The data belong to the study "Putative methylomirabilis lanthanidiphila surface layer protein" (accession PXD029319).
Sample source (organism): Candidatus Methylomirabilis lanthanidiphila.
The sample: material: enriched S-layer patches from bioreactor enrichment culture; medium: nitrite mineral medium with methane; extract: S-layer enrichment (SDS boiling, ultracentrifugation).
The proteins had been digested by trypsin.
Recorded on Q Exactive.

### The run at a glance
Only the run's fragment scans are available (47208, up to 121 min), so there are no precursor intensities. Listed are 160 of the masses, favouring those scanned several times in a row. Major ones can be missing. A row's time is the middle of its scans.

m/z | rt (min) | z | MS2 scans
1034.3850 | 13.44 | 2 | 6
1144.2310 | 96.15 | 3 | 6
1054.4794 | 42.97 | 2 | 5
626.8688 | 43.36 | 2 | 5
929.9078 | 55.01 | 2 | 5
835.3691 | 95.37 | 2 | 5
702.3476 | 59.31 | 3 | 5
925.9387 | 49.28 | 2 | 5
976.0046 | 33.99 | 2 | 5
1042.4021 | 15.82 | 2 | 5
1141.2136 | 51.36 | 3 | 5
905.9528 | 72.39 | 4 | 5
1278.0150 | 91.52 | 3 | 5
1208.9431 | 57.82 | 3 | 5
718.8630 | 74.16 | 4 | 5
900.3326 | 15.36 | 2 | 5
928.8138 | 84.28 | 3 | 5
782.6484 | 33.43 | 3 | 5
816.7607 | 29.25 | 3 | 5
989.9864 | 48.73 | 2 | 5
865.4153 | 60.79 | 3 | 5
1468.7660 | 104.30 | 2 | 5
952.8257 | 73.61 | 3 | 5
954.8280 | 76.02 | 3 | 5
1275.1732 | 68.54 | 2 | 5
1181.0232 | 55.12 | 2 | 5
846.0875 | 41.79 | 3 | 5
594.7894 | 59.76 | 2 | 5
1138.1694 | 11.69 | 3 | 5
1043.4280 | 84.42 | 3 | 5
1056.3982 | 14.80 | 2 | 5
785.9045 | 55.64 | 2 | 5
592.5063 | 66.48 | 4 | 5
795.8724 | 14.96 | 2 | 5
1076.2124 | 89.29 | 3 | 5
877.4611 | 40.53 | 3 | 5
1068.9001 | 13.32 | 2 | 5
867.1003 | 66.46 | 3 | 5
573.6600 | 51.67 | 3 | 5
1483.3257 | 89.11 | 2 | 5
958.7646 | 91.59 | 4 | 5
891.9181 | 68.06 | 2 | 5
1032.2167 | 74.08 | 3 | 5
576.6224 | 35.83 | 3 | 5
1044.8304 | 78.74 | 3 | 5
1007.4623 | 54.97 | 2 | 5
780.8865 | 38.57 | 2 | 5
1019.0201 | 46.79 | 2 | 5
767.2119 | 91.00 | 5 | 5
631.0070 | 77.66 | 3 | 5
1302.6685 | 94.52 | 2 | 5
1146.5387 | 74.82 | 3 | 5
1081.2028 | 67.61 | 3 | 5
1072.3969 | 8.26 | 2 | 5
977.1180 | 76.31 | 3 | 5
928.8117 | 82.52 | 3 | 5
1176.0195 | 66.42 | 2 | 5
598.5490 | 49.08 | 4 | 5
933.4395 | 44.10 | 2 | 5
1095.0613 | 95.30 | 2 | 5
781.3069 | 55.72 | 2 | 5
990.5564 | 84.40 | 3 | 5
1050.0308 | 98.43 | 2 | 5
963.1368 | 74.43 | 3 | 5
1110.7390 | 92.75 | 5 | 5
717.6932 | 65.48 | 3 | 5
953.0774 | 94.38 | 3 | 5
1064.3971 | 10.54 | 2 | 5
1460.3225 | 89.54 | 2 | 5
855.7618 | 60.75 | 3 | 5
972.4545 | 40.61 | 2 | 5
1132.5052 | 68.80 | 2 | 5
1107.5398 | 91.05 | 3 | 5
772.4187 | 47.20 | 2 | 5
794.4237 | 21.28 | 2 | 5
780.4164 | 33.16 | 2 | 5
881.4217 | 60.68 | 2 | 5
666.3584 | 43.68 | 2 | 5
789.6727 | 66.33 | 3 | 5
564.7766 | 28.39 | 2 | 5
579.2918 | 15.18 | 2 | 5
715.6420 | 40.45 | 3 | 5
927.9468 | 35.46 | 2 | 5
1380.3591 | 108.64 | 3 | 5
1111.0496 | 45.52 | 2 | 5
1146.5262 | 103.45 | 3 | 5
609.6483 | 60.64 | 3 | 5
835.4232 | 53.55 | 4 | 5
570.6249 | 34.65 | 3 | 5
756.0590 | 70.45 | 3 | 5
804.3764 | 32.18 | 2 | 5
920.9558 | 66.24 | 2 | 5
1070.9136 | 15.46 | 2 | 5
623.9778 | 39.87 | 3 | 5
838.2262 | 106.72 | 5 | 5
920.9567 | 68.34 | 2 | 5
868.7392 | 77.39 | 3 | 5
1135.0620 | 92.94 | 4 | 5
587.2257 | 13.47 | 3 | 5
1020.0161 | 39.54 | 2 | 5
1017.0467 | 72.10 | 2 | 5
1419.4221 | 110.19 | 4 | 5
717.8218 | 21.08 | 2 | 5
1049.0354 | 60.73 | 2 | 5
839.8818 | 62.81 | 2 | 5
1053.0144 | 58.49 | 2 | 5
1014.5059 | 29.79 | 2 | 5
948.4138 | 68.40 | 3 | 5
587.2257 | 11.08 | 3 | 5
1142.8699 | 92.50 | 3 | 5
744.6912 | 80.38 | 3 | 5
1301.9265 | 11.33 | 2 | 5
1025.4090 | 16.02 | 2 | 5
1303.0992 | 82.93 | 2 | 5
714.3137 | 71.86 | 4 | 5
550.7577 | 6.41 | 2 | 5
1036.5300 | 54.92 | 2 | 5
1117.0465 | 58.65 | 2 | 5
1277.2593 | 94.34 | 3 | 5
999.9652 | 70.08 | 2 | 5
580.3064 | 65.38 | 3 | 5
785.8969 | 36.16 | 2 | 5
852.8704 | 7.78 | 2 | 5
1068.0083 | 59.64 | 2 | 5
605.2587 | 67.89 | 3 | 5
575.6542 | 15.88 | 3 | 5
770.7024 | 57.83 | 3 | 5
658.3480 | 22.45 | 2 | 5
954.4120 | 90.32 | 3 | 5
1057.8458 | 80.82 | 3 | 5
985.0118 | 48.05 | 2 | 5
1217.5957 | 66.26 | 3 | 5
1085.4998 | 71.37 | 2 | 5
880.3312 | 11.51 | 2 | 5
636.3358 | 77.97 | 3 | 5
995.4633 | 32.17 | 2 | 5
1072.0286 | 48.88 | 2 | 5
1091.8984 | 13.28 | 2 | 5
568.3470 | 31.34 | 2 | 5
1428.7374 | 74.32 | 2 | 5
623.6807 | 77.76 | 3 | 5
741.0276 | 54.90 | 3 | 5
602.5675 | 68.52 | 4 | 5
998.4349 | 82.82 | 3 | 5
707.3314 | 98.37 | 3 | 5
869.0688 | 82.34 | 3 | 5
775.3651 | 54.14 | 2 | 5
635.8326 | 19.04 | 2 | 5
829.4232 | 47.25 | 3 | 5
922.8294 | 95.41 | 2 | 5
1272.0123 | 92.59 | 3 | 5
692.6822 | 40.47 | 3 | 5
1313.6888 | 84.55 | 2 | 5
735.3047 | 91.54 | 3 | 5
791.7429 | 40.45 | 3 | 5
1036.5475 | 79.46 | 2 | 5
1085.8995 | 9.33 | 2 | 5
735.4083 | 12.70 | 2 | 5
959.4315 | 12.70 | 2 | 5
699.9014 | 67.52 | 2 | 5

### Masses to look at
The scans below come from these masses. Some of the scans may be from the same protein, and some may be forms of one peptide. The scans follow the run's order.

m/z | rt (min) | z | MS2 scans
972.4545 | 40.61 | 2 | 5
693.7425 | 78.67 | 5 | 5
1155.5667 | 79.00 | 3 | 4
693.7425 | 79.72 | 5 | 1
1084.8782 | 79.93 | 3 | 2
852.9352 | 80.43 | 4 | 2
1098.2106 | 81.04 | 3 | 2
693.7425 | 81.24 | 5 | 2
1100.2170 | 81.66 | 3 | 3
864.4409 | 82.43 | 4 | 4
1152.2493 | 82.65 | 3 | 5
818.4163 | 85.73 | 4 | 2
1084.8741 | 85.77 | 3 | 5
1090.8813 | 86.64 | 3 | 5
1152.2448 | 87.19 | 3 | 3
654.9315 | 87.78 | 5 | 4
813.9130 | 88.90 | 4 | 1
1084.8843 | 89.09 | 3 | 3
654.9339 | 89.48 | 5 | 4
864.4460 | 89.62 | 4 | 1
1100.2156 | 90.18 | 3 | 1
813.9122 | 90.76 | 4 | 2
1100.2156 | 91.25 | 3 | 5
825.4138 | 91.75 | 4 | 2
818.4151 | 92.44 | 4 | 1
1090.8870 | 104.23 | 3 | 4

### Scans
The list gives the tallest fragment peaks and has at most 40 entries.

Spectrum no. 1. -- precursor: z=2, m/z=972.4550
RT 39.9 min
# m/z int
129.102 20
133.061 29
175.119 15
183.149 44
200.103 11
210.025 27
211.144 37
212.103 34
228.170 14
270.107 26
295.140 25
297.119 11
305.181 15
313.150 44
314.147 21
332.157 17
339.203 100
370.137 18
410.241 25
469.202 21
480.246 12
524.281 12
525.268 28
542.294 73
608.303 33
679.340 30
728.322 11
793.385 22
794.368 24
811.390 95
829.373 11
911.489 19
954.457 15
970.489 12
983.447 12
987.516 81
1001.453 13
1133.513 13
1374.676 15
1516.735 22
Sequences that fit:
* SADGGVSATTTANPGDPLQAN (weak)
Protein: IPTL-CTERM protein sorting domain-containing protein (MELA_00855, A0A564ZIL9), if the peptide is right
What each peak is: [(133.061, "y1+"), (270.107, "PGD internal"), (314.147, "y3-H2O+"), (332.157, "y3+"), (339.203, "PLQ internal"), (370.137, "b5-H2O+"), (410.241, "PLQA internal"), (469.202, "b6-H2O+"), (480.246, "PGDPL internal"), (525.268, "y5-NH3+"), (542.294, "y5+"), (608.303, "PGDPLQ internal"), (728.322, "b9-H2O+"), (793.385, "y8-H2O+"), (794.368, "y8-NH3+"), (811.390, "y8+"), (829.373, "b10-H2O+"), (1001.453, "b12-H2O+"), (1133.513, "b13+")]

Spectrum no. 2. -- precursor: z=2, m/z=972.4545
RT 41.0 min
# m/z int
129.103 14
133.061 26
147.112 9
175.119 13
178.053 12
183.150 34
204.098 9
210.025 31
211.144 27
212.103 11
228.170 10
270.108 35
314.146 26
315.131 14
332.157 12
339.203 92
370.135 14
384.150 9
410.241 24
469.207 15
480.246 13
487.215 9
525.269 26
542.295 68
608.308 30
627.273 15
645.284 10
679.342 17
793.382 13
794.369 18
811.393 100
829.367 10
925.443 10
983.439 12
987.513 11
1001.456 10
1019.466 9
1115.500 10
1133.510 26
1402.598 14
Sequences that fit:
* SADGGVSATTTANPGDPLQAN (strong)
Protein: IPTL-CTERM protein sorting domain-containing protein (MELA_00855, A0A564ZIL9)
What each peak is: [(133.061, "y1+"), (183.150, "PL-CO internal"), (204.098, "y2+"), (211.144, "PL internal"), (212.103, "NP internal"), (270.108, "PGD internal"), (314.146, "y3-H2O+"), (315.131, "y3-NH3+"), (332.157, "y3+"), (339.203, "PLQ internal"), (370.135, "b5-H2O+"), (384.150, "NPGD internal"), (410.241, "PLQA internal"), (469.207, "b6-H2O+"), (480.246, "PGDPL internal"), (487.215, "b6+"), (525.269, "y5-NH3+"), (542.295, "y5+"), (608.308, "PGDPLQ internal"), (627.273, "b8-H2O+"), (645.284, "b8+"), (793.382, "y8-H2O+"), (794.369, "y8-NH3+"), (811.393, "y8+"), (829.367, "b10-H2O+"), (925.443, "y9+"), (1001.456, "b12-H2O+"), (1019.466, "b12+"), (1115.500, "b13-H2O+"), (1133.510, "b13+"), (1402.598, "b16+")]

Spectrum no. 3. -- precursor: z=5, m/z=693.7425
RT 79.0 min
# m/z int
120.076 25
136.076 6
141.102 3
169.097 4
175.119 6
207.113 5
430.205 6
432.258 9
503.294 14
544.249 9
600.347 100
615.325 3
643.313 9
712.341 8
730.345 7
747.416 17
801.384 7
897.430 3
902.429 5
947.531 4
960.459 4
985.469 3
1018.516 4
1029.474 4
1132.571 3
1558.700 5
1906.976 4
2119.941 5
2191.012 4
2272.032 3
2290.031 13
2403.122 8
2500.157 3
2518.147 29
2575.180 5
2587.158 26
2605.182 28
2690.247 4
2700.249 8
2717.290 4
Sequences that fit: unidentified

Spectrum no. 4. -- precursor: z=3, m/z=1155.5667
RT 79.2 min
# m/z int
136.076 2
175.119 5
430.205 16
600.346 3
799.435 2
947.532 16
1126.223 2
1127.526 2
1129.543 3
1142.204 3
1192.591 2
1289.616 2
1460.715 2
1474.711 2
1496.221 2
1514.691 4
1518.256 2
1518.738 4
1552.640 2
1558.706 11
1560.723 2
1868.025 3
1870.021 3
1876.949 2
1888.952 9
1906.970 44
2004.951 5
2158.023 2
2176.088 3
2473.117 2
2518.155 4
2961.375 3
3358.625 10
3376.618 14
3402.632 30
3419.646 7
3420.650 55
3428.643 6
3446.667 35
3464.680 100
Sequences that fit: not identified

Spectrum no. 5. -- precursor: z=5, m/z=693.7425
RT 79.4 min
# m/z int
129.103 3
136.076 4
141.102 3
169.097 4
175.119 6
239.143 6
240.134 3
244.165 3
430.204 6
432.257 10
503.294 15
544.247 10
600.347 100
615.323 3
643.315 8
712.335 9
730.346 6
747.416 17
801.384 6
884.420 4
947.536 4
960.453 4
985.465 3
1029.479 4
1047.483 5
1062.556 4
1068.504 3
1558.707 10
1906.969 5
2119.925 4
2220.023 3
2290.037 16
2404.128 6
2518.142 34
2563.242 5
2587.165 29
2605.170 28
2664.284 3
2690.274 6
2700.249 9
Sequences that fit: no reliable match

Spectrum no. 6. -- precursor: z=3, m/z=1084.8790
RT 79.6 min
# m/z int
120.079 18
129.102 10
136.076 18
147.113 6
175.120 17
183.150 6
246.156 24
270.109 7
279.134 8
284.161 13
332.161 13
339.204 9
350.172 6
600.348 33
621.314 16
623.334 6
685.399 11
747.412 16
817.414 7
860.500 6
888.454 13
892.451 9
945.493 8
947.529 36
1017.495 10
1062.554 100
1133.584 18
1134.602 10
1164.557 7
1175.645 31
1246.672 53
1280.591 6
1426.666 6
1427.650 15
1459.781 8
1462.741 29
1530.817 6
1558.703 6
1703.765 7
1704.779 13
Sequences that fit: unidentified

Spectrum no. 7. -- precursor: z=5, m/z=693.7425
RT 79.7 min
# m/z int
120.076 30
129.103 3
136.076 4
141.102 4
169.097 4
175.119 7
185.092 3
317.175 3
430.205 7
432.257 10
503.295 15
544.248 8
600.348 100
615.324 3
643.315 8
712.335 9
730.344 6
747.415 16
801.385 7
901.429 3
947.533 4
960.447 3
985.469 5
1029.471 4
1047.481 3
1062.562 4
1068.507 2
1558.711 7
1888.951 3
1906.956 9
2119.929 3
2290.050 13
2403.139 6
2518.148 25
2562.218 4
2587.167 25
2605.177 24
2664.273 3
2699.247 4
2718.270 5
Sequences that fit: no peptide assigned

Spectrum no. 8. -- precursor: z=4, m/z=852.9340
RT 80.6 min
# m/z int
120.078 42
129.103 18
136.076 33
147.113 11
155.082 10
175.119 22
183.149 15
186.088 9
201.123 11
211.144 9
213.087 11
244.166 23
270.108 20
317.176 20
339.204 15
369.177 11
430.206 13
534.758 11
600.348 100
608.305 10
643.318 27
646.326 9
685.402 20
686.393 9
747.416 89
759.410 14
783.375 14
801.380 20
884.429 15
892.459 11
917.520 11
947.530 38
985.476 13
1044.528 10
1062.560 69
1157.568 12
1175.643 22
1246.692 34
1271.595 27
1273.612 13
Sequences that fit:
* RSADGGVS(-h2o)ATTTANPGDPLQANVAIDSLFPAASVR (very weak)
* RSADGGVSAT(-h2o)TTANPGDPLQANVAIDSLFPAASVR (very weak)
Positional isomers that this scan does not fully resolve.
Protein: IPTL-CTERM protein sorting domain-containing protein (MELA_00855, A0A564ZIL9), if the peptide is right
What each peak is for the first candidate: [(155.082, "PG internal"), (175.119, "y1+"), (183.149, "PL-CO internal"), (186.088, "AN internal"), (201.123, "SL internal"), (211.144, "PL internal"), (213.087, "DP internal"), (270.108, "PGD internal"), (339.204, "PLQ internal"), (430.206, "b4+"), (534.758, "b12-H2O++"), (600.348, "y6+"), (608.305, "PGDPLQ internal"), (643.318, "b7+"), (747.416, "y7+"), (783.375, "b9+"), (884.429, "b10+"), (947.530, "y9+"), (985.476, "b11+"), (1062.560, "y10+"), (1157.568, "b13+"), (1175.643, "y11+"), (1246.692, "y12+"), (1271.595, "b14+")]

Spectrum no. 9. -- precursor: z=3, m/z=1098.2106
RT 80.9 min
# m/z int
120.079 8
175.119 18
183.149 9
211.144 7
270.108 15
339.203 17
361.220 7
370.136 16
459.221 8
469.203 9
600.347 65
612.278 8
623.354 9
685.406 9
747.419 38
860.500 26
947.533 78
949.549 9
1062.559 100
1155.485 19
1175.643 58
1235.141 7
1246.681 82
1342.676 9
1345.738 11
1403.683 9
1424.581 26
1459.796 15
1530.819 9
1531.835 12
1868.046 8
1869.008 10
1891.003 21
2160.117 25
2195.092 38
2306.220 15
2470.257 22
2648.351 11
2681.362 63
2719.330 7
Sequences that fit:
* SADGGVSATTTANPGDPLQANVAIDSLFPAASVR, carrying a sodium ion in place of a proton (+21.982 Da) at an undetermined site (strong)
Protein: IPTL-CTERM protein sorting domain-containing protein (MELA_00855, A0A564ZIL9)
What each peak is: [(120.079, "imm(F)"), (175.119, "y1+"), (183.149, "PL-CO internal"), (211.144, "PL internal"), (339.203, "PLQ internal"), (361.220, "y3+"), (370.136, "b5-H2O+"), (469.203, "b6-H2O+"), (600.347, "y6+"), (623.354, "PLQANV internal"), (747.419, "y7+"), (860.500, "y8+"), (947.533, "y9+"), (1062.559, "y10+"), (1175.643, "y11+"), (1246.681, "y12+"), (1345.738, "y13+"), (1403.683, "y28++"), (1424.581, "b16+"), (1459.796, "y14+"), (1530.819, "y15+"), (1531.835, "y15+ 13C"), (1869.008, "y18+"), (2160.117, "y21+"), (2648.351, "y26+"), (2719.330, "y27+")]

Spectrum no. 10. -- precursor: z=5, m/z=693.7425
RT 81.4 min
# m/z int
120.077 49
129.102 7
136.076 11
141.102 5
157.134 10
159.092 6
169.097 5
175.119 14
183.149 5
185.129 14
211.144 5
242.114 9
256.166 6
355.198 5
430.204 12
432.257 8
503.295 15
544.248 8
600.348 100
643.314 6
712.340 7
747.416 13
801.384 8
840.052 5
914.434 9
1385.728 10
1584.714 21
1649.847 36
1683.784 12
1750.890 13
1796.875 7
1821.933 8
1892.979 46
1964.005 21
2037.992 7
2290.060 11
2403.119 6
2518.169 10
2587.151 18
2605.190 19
Sequences that fit:
* RSADGGVSATTTANPGDPLQANVAIDSLFPAASVR, carrying a calcium ion in place of two protons (+37.947 Da) at an undetermined site (weak)
Protein: IPTL-CTERM protein sorting domain-containing protein (MELA_00855, A0A564ZIL9), if the peptide is right
What each peak is: [(141.102, "PA-CO internal"), (157.134, "AI-CO internal"), (169.097, "PA internal"), (175.119, "y1+"), (183.149, "PL-CO internal"), (185.129, "AI internal"), (211.144, "PL internal"), (430.204, "b4+"), (432.257, "y4+"), (503.295, "y5+"), (544.248, "b6+"), (600.348, "y6+"), (643.314, "b7+"), (712.340, "b8-H2O+"), (747.416, "y7+"), (801.384, "b9+"), (2290.060, "b24+"), (2403.119, "b25+"), (2518.169, "b26+"), (2587.151, "b27-H2O+"), (2605.190, "b27+")]

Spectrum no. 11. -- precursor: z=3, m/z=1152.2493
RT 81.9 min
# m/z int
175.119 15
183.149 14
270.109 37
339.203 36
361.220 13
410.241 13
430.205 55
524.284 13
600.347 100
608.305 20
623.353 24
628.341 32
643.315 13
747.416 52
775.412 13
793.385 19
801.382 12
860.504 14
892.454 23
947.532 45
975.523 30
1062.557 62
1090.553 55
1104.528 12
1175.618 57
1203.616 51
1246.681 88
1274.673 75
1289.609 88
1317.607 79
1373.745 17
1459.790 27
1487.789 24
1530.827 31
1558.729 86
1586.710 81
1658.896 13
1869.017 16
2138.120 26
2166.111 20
Sequences that fit: none found

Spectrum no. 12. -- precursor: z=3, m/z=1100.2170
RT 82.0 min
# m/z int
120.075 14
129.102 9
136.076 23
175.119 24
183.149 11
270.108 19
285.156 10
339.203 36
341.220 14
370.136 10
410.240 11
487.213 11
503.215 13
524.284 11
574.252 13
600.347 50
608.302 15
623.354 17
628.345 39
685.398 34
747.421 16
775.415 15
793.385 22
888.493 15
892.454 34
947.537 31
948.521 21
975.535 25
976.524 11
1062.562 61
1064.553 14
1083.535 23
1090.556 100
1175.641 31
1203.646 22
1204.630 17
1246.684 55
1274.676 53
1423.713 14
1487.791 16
Sequences that fit:
* SADGGVSATTTANPGDPLQANVAIDSLFPAAS(fo)VR (very weak)
Protein: IPTL-CTERM protein sorting domain-containing protein (MELA_00855, A0A564ZIL9), if the peptide is right
What each peak is: [(175.119, "y1+"), (270.108, "PGD internal"), (285.156, "ANV internal"), (339.203, "PLQ internal"), (370.136, "b5-H2O+"), (410.240, "PLQA internal"), (487.213, "b6+"), (524.284, "PLQAN internal"), (574.252, "b7+"), (608.302, "PGDPLQ internal"), (623.354, "PLQANV internal"), (628.345, "y6+"), (775.415, "y7+"), (888.493, "y8+"), (975.535, "y9+"), (1090.556, "y10+"), (1203.646, "y11+"), (1274.676, "y12+"), (1487.791, "y14+")]

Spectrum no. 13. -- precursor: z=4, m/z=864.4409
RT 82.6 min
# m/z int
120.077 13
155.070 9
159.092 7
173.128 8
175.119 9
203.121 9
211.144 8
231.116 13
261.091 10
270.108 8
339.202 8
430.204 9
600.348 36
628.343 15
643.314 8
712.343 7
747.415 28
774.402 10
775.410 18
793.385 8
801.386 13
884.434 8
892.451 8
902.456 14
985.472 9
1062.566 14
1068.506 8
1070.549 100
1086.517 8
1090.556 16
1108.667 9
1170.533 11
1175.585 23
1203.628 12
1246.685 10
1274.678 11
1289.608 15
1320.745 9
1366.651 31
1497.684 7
Sequences that fit:
* RSADGGVSATTTANPGDPLQANVAIDS(fo)LFPAASVR (very weak)
* RSADGGVSATTTANPGDPLQANVAIDSLFPAAS(fo)VR (very weak)
Positional isomers that this scan does not fully resolve.
Protein: IPTL-CTERM protein sorting domain-containing protein (MELA_00855, A0A564ZIL9), if the peptide is right
What each peak is for the first candidate: [(175.119, "y1+"), (270.108, "PGD internal"), (339.202, "PLQ internal"), (430.204, "b4+"), (600.348, "y6+"), (643.314, "b7+"), (712.343, "b8-H2O+"), (747.415, "y7+"), (801.386, "b9+"), (985.472, "b11-H2O+"), (1086.517, "b12-H2O+"), (1090.556, "y10+"), (1203.628, "y11+"), (1274.678, "y12+"), (1289.608, "b14+")]

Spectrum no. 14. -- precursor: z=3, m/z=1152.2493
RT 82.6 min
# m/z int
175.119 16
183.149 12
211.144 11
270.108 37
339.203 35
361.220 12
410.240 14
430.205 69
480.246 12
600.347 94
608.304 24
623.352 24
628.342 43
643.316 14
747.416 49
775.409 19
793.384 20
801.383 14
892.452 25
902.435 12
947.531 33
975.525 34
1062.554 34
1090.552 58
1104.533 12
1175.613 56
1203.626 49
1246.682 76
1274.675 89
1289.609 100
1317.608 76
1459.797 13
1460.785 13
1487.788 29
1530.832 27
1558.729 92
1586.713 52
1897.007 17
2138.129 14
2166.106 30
Sequences that fit: no confident match

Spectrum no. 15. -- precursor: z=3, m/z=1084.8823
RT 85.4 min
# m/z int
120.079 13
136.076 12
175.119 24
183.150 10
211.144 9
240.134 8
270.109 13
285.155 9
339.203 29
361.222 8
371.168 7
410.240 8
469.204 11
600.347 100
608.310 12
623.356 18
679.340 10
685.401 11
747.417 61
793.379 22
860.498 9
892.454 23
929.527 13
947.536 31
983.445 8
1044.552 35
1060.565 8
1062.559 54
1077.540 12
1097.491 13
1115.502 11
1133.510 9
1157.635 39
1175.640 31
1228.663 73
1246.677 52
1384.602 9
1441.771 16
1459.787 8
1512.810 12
Sequences that fit: unidentified

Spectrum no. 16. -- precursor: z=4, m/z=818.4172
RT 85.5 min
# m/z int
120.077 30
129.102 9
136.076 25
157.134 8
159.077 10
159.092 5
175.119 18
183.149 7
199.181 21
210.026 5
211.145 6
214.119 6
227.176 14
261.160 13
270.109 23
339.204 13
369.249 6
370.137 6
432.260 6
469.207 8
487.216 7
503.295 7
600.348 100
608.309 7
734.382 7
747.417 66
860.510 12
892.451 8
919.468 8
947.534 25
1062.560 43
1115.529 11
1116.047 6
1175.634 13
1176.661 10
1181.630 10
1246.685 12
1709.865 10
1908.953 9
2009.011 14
Compared with scan 9, the neutral mass is about 21.97 Da lighter. Recurring here: that scan's y1+, y6+, y7+, y9+, y10+, y11+ and y12+.
Sequences that fit:
* SADGGVSATTTANPGDPLQANVAIDSLFPAASVR (strong)
Protein: IPTL-CTERM protein sorting domain-containing protein (MELA_00855, A0A564ZIL9)
What each peak is: [(159.077, "b2+"), (175.119, "y1+"), (183.149, "PL-CO internal"), (211.145, "PL internal"), (214.119, "NV internal"), (261.160, "LF internal"), (270.109, "PGD internal"), (339.204, "PLQ internal"), (370.137, "b5-H2O+"), (432.260, "y4+"), (469.207, "b6-H2O+"), (487.216, "b6+"), (503.295, "y5+"), (600.348, "y6+"), (608.309, "PGDPLQ internal"), (747.417, "y7+"), (947.534, "y9+"), (1062.560, "y10+"), (1175.634, "y11+"), (1246.685, "y12+")]

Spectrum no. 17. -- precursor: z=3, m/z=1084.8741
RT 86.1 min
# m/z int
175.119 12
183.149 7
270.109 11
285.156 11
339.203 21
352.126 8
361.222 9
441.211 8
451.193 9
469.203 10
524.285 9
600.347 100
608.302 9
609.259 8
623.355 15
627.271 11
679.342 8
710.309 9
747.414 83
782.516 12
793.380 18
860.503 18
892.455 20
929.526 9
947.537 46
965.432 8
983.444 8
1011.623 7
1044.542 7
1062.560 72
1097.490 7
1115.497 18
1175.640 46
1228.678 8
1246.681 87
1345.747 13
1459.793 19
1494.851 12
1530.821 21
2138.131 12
Sequences that fit:
* S(-h2o)ADGGVSATTTANPGDPLQANVAIDSLFPAASVR (very weak)
* SAD(-h2o)GGVSATTTANPGDPLQANVAIDSLFPAASVR (very weak)
Positional isomers that this scan does not fully resolve.
Protein: IPTL-CTERM protein sorting domain-containing protein (MELA_00855, A0A564ZIL9), if the peptide is right
What each peak is for the first candidate: [(175.119, "y1+"), (270.109, "PGD internal"), (285.156, "ANV internal"), (339.203, "PLQ internal"), (352.126, "b5-H2O+"), (361.222, "y3+"), (441.211, "a6+"), (451.193, "b6-H2O+"), (469.203, "b6+"), (524.285, "PLQAN internal"), (600.347, "y6+"), (608.302, "PGDPLQ internal"), (609.259, "b8-H2O+"), (623.355, "PLQANV internal"), (627.271, "b8+"), (710.309, "b9-H2O+"), (747.414, "y7+"), (860.503, "y8+"), (929.526, "y9-H2O+"), (947.537, "y9+"), (983.444, "b12-H2O+"), (1044.542, "y10-H2O+"), (1062.560, "y10+"), (1097.490, "b13-H2O+"), (1115.497, "b13+"), (1175.640, "y11+"), (1228.678, "y12-H2O+"), (1246.681, "y12+"), (1345.747, "y13+"), (1459.793, "y14+"), (1530.821, "y15+"), (2138.131, "y21+")]

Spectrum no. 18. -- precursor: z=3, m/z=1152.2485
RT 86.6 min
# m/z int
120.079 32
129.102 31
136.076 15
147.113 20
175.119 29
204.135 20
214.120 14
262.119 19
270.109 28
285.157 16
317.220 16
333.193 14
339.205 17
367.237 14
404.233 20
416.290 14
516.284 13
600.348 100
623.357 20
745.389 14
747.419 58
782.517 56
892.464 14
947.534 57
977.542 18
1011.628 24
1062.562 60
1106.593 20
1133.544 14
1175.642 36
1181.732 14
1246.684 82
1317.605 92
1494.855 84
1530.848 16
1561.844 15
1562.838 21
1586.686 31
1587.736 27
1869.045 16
Sequences that fit:
* RSADGGVS(fo)ATTTANPGDPLQANVAIDSLFPAASVR (very weak)
* RS(fo)ADGGVSATTTANPGDPLQANVAIDSLFPAASVR (very weak)
* RSADGGVSAT(fo)TTANPGDPLQANVAIDSLFPAASVR (very weak)
* RSADGGVSATT(fo)TANPGDPLQANVAIDSLFPAASVR (very weak)
Positional isomers that this scan does not fully resolve.
Protein: IPTL-CTERM protein sorting domain-containing protein (MELA_00855, A0A564ZIL9), if the peptide is right
What each peak is for the first candidate: [(120.079, "imm(F)"), (175.119, "y1+"), (214.120, "NV internal"), (270.109, "PGD internal"), (285.157, "ANV internal"), (339.205, "PLQ internal"), (600.348, "y6+"), (623.357, "PLQANV internal"), (747.419, "y7+"), (947.534, "y9+"), (1062.562, "y10+"), (1175.642, "y11+"), (1246.684, "y12+"), (1317.605, "b14+"), (1530.848, "y15+"), (1869.045, "y18+")]

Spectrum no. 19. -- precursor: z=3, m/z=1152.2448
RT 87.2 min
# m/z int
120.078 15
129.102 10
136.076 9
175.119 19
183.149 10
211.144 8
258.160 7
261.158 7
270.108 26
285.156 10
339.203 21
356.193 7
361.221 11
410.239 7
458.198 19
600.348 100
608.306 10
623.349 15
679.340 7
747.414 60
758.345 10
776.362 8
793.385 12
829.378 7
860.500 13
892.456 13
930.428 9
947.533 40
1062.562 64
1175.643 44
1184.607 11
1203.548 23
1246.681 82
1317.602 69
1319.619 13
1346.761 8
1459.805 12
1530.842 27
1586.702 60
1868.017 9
Compared with scan 16, the neutral mass is about 184.07 Da heavier. The peaks in common include that scan's y1+, y6+, y7+, y9+, y10+, y11+ and y12+.
Sequences that fit:
* RS(fo)ADGGVSATTTANPGDPLQANVAIDSLFPAASVR (moderate)
* (fo)-RSADGGVSATTTANPGDPLQANVAIDSLFPAASVR (very weak)
* RSADGGVS(fo)ATTTANPGDPLQANVAIDSLFPAASVR (very weak)
Positional isomers that this scan does not fully resolve.
Protein: IPTL-CTERM protein sorting domain-containing protein (MELA_00855, A0A564ZIL9), if the peptide is right
What each peak is for the first candidate: [(175.119, "y1+"), (183.149, "PL-CO internal"), (211.144, "PL internal"), (261.158, "LF internal"), (270.108, "PGD internal"), (285.156, "ANV internal"), (339.203, "PLQ internal"), (356.193, "ANVA internal"), (361.221, "y3+"), (410.239, "PLQA internal"), (458.198, "b4+"), (600.348, "y6+"), (608.306, "PGDPLQ internal"), (623.349, "PLQANV internal"), (747.414, "y7+"), (758.345, "b8+"), (829.378, "b9+"), (860.500, "y8+"), (930.428, "b10+"), (947.533, "y9+"), (1062.562, "y10+"), (1175.643, "y11+"), (1203.548, "b13+"), (1246.681, "y12+"), (1317.602, "b14+"), (1459.805, "y14+"), (1530.842, "y15+"), (1586.702, "b17+")]

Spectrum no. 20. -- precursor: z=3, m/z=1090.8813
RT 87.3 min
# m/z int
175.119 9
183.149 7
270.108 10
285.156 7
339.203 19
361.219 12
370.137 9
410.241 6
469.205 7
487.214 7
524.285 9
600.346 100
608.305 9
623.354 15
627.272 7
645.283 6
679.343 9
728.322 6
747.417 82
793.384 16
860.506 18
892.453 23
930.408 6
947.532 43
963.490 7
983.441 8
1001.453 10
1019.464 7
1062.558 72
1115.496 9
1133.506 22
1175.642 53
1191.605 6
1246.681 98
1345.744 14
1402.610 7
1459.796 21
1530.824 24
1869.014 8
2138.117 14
The same neutral mass as scan 16, at another charge, but 2 min later. The peaks in common include scan 16's b6+, y1+, y6+, y7+, y9+, y10+, y11+ and y12+.
Sequences that fit:
* SADGGVSATTTANPGDPLQANVAIDSLFPAASVR (very strong)
Protein: IPTL-CTERM protein sorting domain-containing protein (MELA_00855, A0A564ZIL9)
What each peak is: [(175.119, "y1+"), (270.108, "PGD internal"), (285.156, "ANV internal"), (339.203, "PLQ internal"), (361.219, "y3+"), (370.137, "b5-H2O+"), (410.241, "PLQA internal"), (469.205, "b6-H2O+"), (487.214, "b6+"), (524.285, "PLQAN internal"), (600.346, "y6+"), (608.305, "PGDPLQ internal"), (623.354, "PLQANV internal"), (627.272, "b8-H2O+"), (645.283, "b8+"), (728.322, "b9-H2O+"), (747.417, "y7+"), (860.506, "y8+"), (930.408, "b11-H2O+"), (947.532, "y9+"), (1001.453, "b12-H2O+"), (1019.464, "b12+"), (1062.558, "y10+"), (1115.496, "b13-H2O+"), (1133.506, "b13+"), (1175.642, "y11+"), (1246.681, "y12+"), (1345.744, "y13+"), (1402.610, "b16+"), (1459.796, "y14+"), (1530.824, "y15+"), (1869.014, "y18+"), (2138.117, "y21+")]

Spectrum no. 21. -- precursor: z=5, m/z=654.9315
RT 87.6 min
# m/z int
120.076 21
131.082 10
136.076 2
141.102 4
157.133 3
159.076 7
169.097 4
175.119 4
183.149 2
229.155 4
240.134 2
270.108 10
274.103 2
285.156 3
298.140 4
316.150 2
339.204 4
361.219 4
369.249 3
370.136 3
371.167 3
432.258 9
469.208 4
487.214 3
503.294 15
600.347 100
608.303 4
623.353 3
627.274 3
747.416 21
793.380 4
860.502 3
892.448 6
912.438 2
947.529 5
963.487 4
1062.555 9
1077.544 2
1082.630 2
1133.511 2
Same neutral mass as scan 20, at another charge and at about the same time. The peaks in common include that scan's b13+, y1+, y3+, y6+, y7+, y8+, y9+ and y10+.
Sequences that fit:
* SADGGVSATTTANPGDPLQANVAIDSLFPAASVR (strong)
Protein: IPTL-CTERM protein sorting domain-containing protein (MELA_00855, A0A564ZIL9)
What each peak is: [(131.082, "a2+"), (141.102, "PA-CO internal"), (159.076, "b2+"), (169.097, "PA internal"), (175.119, "y1+"), (240.134, "PAA internal"), (270.108, "PGD internal"), (274.103, "b3+"), (285.156, "ANV internal"), (298.140, "IDS-H2O internal"), (316.150, "IDS internal"), (339.204, "PLQ internal"), (361.219, "y3+"), (370.136, "b5-H2O+"), (432.258, "y4+"), (469.208, "b6-H2O+"), (487.214, "b6+"), (503.294, "y5+"), (600.347, "y6+"), (608.303, "PGDPLQ internal"), (623.353, "PLQANV internal"), (627.274, "b8-H2O+"), (747.416, "y7+"), (860.502, "y8+"), (947.529, "y9+"), (1062.555, "y10+"), (1133.511, "b13+")]

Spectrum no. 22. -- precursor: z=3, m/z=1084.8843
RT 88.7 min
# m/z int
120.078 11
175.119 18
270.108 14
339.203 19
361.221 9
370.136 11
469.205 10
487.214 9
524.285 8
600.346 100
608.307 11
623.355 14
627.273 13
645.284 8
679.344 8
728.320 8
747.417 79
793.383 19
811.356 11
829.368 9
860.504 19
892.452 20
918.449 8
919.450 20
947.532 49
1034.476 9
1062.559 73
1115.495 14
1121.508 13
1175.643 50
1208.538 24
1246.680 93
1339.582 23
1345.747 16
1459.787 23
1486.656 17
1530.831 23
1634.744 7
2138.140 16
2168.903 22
Sequences that fit: none found

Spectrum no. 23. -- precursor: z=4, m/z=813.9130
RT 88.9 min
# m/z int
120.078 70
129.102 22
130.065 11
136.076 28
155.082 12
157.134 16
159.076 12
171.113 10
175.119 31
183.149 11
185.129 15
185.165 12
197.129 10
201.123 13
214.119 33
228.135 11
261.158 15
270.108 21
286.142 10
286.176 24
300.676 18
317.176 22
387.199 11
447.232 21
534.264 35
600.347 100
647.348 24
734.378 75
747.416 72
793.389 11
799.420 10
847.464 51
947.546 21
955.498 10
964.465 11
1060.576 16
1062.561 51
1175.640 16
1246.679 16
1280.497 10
Sequences that fit: no confident match

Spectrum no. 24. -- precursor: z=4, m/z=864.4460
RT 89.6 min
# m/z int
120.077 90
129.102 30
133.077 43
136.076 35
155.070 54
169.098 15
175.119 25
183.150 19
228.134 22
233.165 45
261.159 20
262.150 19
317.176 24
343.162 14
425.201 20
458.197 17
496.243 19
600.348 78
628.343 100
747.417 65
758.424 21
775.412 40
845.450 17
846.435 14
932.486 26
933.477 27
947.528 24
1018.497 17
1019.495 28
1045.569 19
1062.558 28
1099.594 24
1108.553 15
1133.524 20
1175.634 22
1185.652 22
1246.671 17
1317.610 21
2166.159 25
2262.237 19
Sequences that fit:
* RS(fo)ADGGVSATTTANPGDPLQANVAIDSLFPAASVR (very weak)
* (fo)-RSADGGVSATTTANPGDPLQANVAIDSLFPAASVR (very weak)
Positional isomers that this scan does not fully resolve.
Protein: IPTL-CTERM protein sorting domain-containing protein (MELA_00855, A0A564ZIL9), if the peptide is right
What each peak is for the first candidate: [(175.119, "y1+"), (458.197, "b4+"), (600.348, "y6+"), (747.417, "y7+"), (947.528, "y9+"), (1062.558, "y10+"), (1175.634, "y11+"), (1246.671, "y12+"), (1317.610, "b14+")]

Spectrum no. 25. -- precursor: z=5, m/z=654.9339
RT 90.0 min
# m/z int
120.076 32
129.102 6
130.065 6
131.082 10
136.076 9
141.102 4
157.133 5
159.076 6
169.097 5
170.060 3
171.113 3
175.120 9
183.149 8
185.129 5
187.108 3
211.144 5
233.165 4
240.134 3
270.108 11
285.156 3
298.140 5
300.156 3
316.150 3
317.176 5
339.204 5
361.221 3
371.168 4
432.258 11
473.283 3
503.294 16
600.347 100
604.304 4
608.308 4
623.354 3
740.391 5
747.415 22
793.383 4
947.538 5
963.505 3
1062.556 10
The same neutral mass as scan 16, at another charge, but 4 min later. The peaks in common include that scan's b2+, y1+, y4+, y5+, y6+, y7+, y9+ and y10+.
Sequences that fit:
* SADGGVSATTTANPGDPLQANVAIDSLFPAASVR (strong)
Protein: IPTL-CTERM protein sorting domain-containing protein (MELA_00855, A0A564ZIL9)
What each peak is: [(131.082, "a2+"), (141.102, "PA-CO internal"), (157.133, "AI-CO internal"), (159.076, "b2+"), (169.097, "PA internal"), (171.113, "VA internal"), (175.120, "y1+"), (183.149, "PL-CO internal"), (185.129, "AI internal"), (187.108, "VS internal"), (211.144, "PL internal"), (240.134, "PAA internal"), (270.108, "PGD internal"), (285.156, "ANV internal"), (298.140, "IDS-H2O internal"), (300.156, "AID internal"), (316.150, "IDS internal"), (339.204, "PLQ internal"), (361.221, "y3+"), (432.258, "y4+"), (503.294, "y5+"), (600.347, "y6+"), (608.308, "PGDPLQ internal"), (623.354, "PLQANV internal"), (747.415, "y7+"), (947.538, "y9+"), (1062.556, "y10+")]

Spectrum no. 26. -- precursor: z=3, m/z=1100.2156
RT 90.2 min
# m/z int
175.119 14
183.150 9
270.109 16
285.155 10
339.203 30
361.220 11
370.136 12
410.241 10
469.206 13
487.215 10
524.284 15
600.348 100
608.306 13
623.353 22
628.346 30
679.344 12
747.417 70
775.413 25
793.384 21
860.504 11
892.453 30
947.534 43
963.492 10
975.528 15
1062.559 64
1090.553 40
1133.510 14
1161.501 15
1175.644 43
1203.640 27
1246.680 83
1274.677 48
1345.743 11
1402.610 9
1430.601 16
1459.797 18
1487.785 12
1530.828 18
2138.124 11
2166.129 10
Sequences that fit:
* SADGGVS(fo)ATTTANPGDPLQANVAIDSLFPAASVR (very weak)
* SADGGVSAT(fo)TTANPGDPLQANVAIDSLFPAASVR (very weak)
* SADGGVSATT(fo)TANPGDPLQANVAIDSLFPAASVR (very weak)
* SADGGVSATTT(fo)ANPGDPLQANVAIDSLFPAASVR (very weak)
Positional isomers that this scan does not fully resolve.
Protein: IPTL-CTERM protein sorting domain-containing protein (MELA_00855, A0A564ZIL9), if the peptide is right
What each peak is for the first candidate: [(175.119, "y1+"), (270.109, "PGD internal"), (285.155, "ANV internal"), (339.203, "PLQ internal"), (361.220, "y3+"), (370.136, "b5-H2O+"), (410.241, "PLQA internal"), (469.206, "b6-H2O+"), (487.215, "b6+"), (524.284, "PLQAN internal"), (600.348, "y6+"), (608.306, "PGDPLQ internal"), (623.353, "PLQANV internal"), (747.417, "y7+"), (860.504, "y8+"), (947.534, "y9+"), (1062.559, "y10+"), (1133.510, "a13+"), (1161.501, "b13+"), (1175.644, "y11+"), (1246.680, "y12+"), (1345.743, "y13+"), (1402.610, "a16+"), (1430.601, "b16+"), (1459.797, "y14+"), (1530.828, "y15+"), (2138.124, "y21+")]

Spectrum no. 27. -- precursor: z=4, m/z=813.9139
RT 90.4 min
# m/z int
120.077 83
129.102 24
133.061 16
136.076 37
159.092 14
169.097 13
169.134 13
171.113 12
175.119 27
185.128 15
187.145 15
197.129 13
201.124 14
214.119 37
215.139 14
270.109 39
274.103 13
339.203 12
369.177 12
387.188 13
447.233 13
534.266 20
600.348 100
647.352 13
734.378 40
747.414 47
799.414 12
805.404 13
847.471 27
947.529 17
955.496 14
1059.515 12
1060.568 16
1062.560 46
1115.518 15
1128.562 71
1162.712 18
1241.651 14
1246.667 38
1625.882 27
Sequences that fit: unassigned

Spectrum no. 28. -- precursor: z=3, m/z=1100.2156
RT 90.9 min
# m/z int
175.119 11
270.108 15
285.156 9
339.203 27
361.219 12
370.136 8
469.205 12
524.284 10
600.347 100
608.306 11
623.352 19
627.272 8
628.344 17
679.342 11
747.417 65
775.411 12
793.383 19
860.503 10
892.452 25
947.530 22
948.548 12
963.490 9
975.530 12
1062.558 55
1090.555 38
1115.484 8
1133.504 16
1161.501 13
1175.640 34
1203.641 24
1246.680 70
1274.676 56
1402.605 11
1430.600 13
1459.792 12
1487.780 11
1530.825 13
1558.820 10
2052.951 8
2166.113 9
Sequences that fit:
* SADGGVSAT(fo)TTANPGDPLQANVAIDSLFPAASVR (very weak)
* SADGGVSATT(fo)TANPGDPLQANVAIDSLFPAASVR (very weak)
* SADGGVSATTT(fo)ANPGDPLQANVAIDSLFPAASVR (very weak)
Positional isomers that this scan does not fully resolve.
Protein: IPTL-CTERM protein sorting domain-containing protein (MELA_00855, A0A564ZIL9), if the peptide is right
What each peak is for the first candidate: [(175.119, "y1+"), (270.108, "PGD internal"), (285.156, "ANV internal"), (339.203, "PLQ internal"), (361.219, "y3+"), (370.136, "b5-H2O+"), (469.205, "b6-H2O+"), (524.284, "PLQAN internal"), (600.347, "y6+"), (608.306, "PGDPLQ internal"), (623.352, "PLQANV internal"), (627.272, "b8-H2O+"), (747.417, "y7+"), (860.503, "y8+"), (947.530, "y9+"), (1062.558, "y10+"), (1133.504, "a13+"), (1161.501, "b13+"), (1175.640, "y11+"), (1246.680, "y12+"), (1402.605, "a16+"), (1430.600, "b16+"), (1459.792, "y14+"), (1530.825, "y15+"), (2052.951, "b22+")]

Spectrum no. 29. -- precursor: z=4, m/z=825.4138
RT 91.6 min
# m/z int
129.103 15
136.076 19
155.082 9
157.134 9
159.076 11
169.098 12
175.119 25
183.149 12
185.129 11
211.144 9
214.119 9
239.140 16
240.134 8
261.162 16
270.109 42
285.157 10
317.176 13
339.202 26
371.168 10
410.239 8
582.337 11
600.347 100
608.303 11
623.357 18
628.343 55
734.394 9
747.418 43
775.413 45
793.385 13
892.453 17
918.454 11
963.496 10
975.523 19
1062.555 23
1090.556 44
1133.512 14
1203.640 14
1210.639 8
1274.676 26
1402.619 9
Sequences that fit:
* SADGGVSATTTANPGDPLQANVAIDS(fo)LFPAASVR (very weak)
* SADGGVSATTTANPGDPLQANVAIDSLFPAAS(fo)VR (very weak)
Positional isomers that this scan does not fully resolve.
Protein: IPTL-CTERM protein sorting domain-containing protein (MELA_00855, A0A564ZIL9), if the peptide is right
What each peak is for the first candidate: [(155.082, "PG internal"), (157.134, "AI-CO internal"), (159.076, "b2+"), (169.098, "PA internal"), (175.119, "y1+"), (183.149, "PL-CO internal"), (185.129, "AI internal"), (211.144, "PL internal"), (214.119, "NV internal"), (240.134, "PAA internal"), (261.162, "LF internal"), (270.109, "PGD internal"), (285.157, "ANV internal"), (339.202, "PLQ internal"), (410.239, "PLQA internal"), (582.337, "y6-H2O+"), (600.347, "y6+"), (608.303, "PGDPLQ internal"), (623.357, "PLQANV internal"), (747.418, "y7+"), (975.523, "y9+"), (1090.556, "y10+"), (1133.512, "b13+"), (1203.640, "y11+"), (1274.676, "y12+"), (1402.619, "b16+")]

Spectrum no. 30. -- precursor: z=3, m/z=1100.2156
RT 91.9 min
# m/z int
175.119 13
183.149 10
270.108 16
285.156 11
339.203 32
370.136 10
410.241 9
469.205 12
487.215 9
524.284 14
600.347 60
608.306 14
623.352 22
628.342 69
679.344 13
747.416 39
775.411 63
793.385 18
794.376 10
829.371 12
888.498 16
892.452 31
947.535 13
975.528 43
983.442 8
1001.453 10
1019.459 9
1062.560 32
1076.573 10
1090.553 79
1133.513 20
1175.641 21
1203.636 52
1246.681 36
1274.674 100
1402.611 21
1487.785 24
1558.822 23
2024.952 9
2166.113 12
Sequences that fit:
* SADGGVSATTTANPGDPLQANVAIDSLFPAAS(fo)VR (very weak)
Protein: IPTL-CTERM protein sorting domain-containing protein (MELA_00855, A0A564ZIL9), if the peptide is right
What each peak is: [(175.119, "y1+"), (270.108, "PGD internal"), (285.156, "ANV internal"), (339.203, "PLQ internal"), (370.136, "b5-H2O+"), (410.241, "PLQA internal"), (469.205, "b6-H2O+"), (487.215, "b6+"), (524.284, "PLQAN internal"), (608.306, "PGDPLQ internal"), (623.352, "PLQANV internal"), (628.342, "y6+"), (775.411, "y7+"), (829.371, "b10-H2O+"), (888.498, "y8+"), (975.528, "y9+"), (1001.453, "b12-H2O+"), (1019.459, "b12+"), (1090.553, "y10+"), (1133.513, "b13+"), (1203.636, "y11+"), (1274.674, "y12+"), (1402.611, "b16+"), (1487.785, "y14+"), (1558.822, "y15+"), (2024.952, "b22+"), (2166.113, "y21+")]

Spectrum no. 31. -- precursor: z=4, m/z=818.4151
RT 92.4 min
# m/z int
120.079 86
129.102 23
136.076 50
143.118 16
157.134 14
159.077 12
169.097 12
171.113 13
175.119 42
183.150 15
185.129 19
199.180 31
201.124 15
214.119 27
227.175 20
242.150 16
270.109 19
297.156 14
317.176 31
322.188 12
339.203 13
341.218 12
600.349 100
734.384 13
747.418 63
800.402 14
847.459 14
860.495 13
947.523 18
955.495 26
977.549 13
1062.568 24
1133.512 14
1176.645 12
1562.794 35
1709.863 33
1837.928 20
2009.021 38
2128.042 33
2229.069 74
Same neutral mass as scan 25, at another charge, but 2 min later. The peaks in common include scan 25's b2+, y1+, y6+, y7+ and y10+.
Sequences that fit:
* SADGGVSATTTANPGDPLQANVAIDSLFPAASVR (weak)
Protein: IPTL-CTERM protein sorting domain-containing protein (MELA_00855, A0A564ZIL9), if the peptide is right
What each peak is: [(159.077, "b2+"), (175.119, "y1+"), (214.119, "GGV internal"), (270.109, "PGD internal"), (339.203, "PLQ internal"), (600.349, "y6+"), (747.418, "y7+"), (860.495, "y8+"), (1062.568, "y10+"), (1133.512, "b13+")]

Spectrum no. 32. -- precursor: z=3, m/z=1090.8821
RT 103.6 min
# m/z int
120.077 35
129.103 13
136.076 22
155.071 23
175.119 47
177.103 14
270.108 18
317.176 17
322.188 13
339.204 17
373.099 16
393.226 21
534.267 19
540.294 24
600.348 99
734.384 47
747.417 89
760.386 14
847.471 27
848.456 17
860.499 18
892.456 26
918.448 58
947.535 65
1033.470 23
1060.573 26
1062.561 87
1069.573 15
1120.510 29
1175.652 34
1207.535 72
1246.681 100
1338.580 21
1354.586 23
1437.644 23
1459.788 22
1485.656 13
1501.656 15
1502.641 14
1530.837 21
The same precursor as scan 20, but 16 min later. Recurring here: that scan's y7+, y8+, y9+, y10+, y11+, y12+, y14+ and y15+.
Sequences that fit:
* SADGGVSATTTANPGDPLQANVAIDSLFPAASVR (strong)
Protein: IPTL-CTERM protein sorting domain-containing protein (MELA_00855, A0A564ZIL9)
What each peak is: [(175.119, "y1+"), (270.108, "PGD internal"), (339.204, "PLQ internal"), (600.348, "y6+"), (747.417, "y7+"), (860.499, "y8+"), (947.535, "y9+"), (1062.561, "y10+"), (1069.573, "y21++"), (1175.652, "y11+"), (1246.681, "y12+"), (1459.788, "y14+"), (1530.837, "y15+")]

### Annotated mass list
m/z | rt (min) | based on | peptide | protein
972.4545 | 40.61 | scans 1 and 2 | SADGGVSATTTANPGDPLQAN | IPTL-CTERM protein sorting domain-containing protein (A0A564ZIL9)
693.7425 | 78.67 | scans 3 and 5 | unassigned | -
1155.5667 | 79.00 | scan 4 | unassigned | -
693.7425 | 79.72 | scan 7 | unassigned | -
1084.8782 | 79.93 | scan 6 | unassigned | -
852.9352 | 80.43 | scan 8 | RSADGGVS(-h2o)ATTTANPGDPLQANVAIDSLFPAASVR (only a guess) | IPTL-CTERM protein sorting domain-containing protein (A0A564ZIL9), if the peptide is right
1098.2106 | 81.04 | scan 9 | SADGGVSATTTANPGDPLQANVAIDSLFPAASVR and a sodium ion in place of a proton (+21.982 Da), position not fixed by the fragments | IPTL-CTERM protein sorting domain-containing protein (A0A564ZIL9)
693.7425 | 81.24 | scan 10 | RSADGGVSATTTANPGDPLQANVAIDSLFPAASVR, carrying a calcium ion in place of two protons (+37.947 Da) at an undetermined site (only a guess) | IPTL-CTERM protein sorting domain-containing protein (A0A564ZIL9), if the peptide is right
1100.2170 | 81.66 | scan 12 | SADGGVSATTTANPGDPLQANVAIDSLFPAAS(fo)VR (only a guess) | IPTL-CTERM protein sorting domain-containing protein (A0A564ZIL9), if the peptide is right
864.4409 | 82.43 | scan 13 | RSADGGVSATTTANPGDPLQANVAIDS(fo)LFPAASVR (only a guess) | IPTL-CTERM protein sorting domain-containing protein (A0A564ZIL9), if the peptide is right
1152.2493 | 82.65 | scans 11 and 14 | unassigned | -
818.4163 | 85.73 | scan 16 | SADGGVSATTTANPGDPLQANVAIDSLFPAASVR | IPTL-CTERM protein sorting domain-containing protein (A0A564ZIL9)
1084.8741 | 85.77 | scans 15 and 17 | S(-h2o)ADGGVSATTTANPGDPLQANVAIDSLFPAASVR (only a guess) | IPTL-CTERM protein sorting domain-containing protein (A0A564ZIL9), if the peptide is right
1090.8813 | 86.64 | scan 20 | SADGGVSATTTANPGDPLQANVAIDSLFPAASVR | IPTL-CTERM protein sorting domain-containing protein (A0A564ZIL9)
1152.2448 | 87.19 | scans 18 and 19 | RS(fo)ADGGVSATTTANPGDPLQANVAIDSLFPAASVR (uncertain) | IPTL-CTERM protein sorting domain-containing protein (A0A564ZIL9), if the peptide is right
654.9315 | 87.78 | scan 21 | SADGGVSATTTANPGDPLQANVAIDSLFPAASVR | IPTL-CTERM protein sorting domain-containing protein (A0A564ZIL9)
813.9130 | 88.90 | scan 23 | unassigned | -
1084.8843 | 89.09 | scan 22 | unassigned | -
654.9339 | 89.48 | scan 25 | SADGGVSATTTANPGDPLQANVAIDSLFPAASVR | IPTL-CTERM protein sorting domain-containing protein (A0A564ZIL9)
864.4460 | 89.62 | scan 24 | RS(fo)ADGGVSATTTANPGDPLQANVAIDSLFPAASVR (only a guess) | IPTL-CTERM protein sorting domain-containing protein (A0A564ZIL9), if the peptide is right
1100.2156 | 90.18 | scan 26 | SADGGVS(fo)ATTTANPGDPLQANVAIDSLFPAASVR (only a guess) | IPTL-CTERM protein sorting domain-containing protein (A0A564ZIL9), if the peptide is right
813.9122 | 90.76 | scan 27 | unassigned | -
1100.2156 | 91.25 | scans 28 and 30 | SADGGVSATTTANPGDPLQANVAIDSLFPAAS(fo)VR (only a guess) | IPTL-CTERM protein sorting domain-containing protein (A0A564ZIL9), if the peptide is right
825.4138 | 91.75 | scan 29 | SADGGVSATTTANPGDPLQANVAIDS(fo)LFPAASVR (only a guess) | IPTL-CTERM protein sorting domain-containing protein (A0A564ZIL9), if the peptide is right
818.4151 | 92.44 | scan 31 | SADGGVSATTTANPGDPLQANVAIDSLFPAASVR (uncertain) | IPTL-CTERM protein sorting domain-containing protein (A0A564ZIL9), if the peptide is right
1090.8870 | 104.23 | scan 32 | SADGGVSATTTANPGDPLQANVAIDSLFPAASVR | IPTL-CTERM protein sorting domain-containing protein (A0A564ZIL9)

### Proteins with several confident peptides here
- Scans 2, 9, 16, 20, 21, 25 and 32: 2 peptides of IPTL-CTERM protein sorting domain-containing protein (MELA_00855, A0A564ZIL9). These scans cover residues 74-107 of its 316 residues. Scans 1, 8, 10, 12, 13, 17, 18, 19, 24, 26, 28, 29, 30 and 31 may belong here too.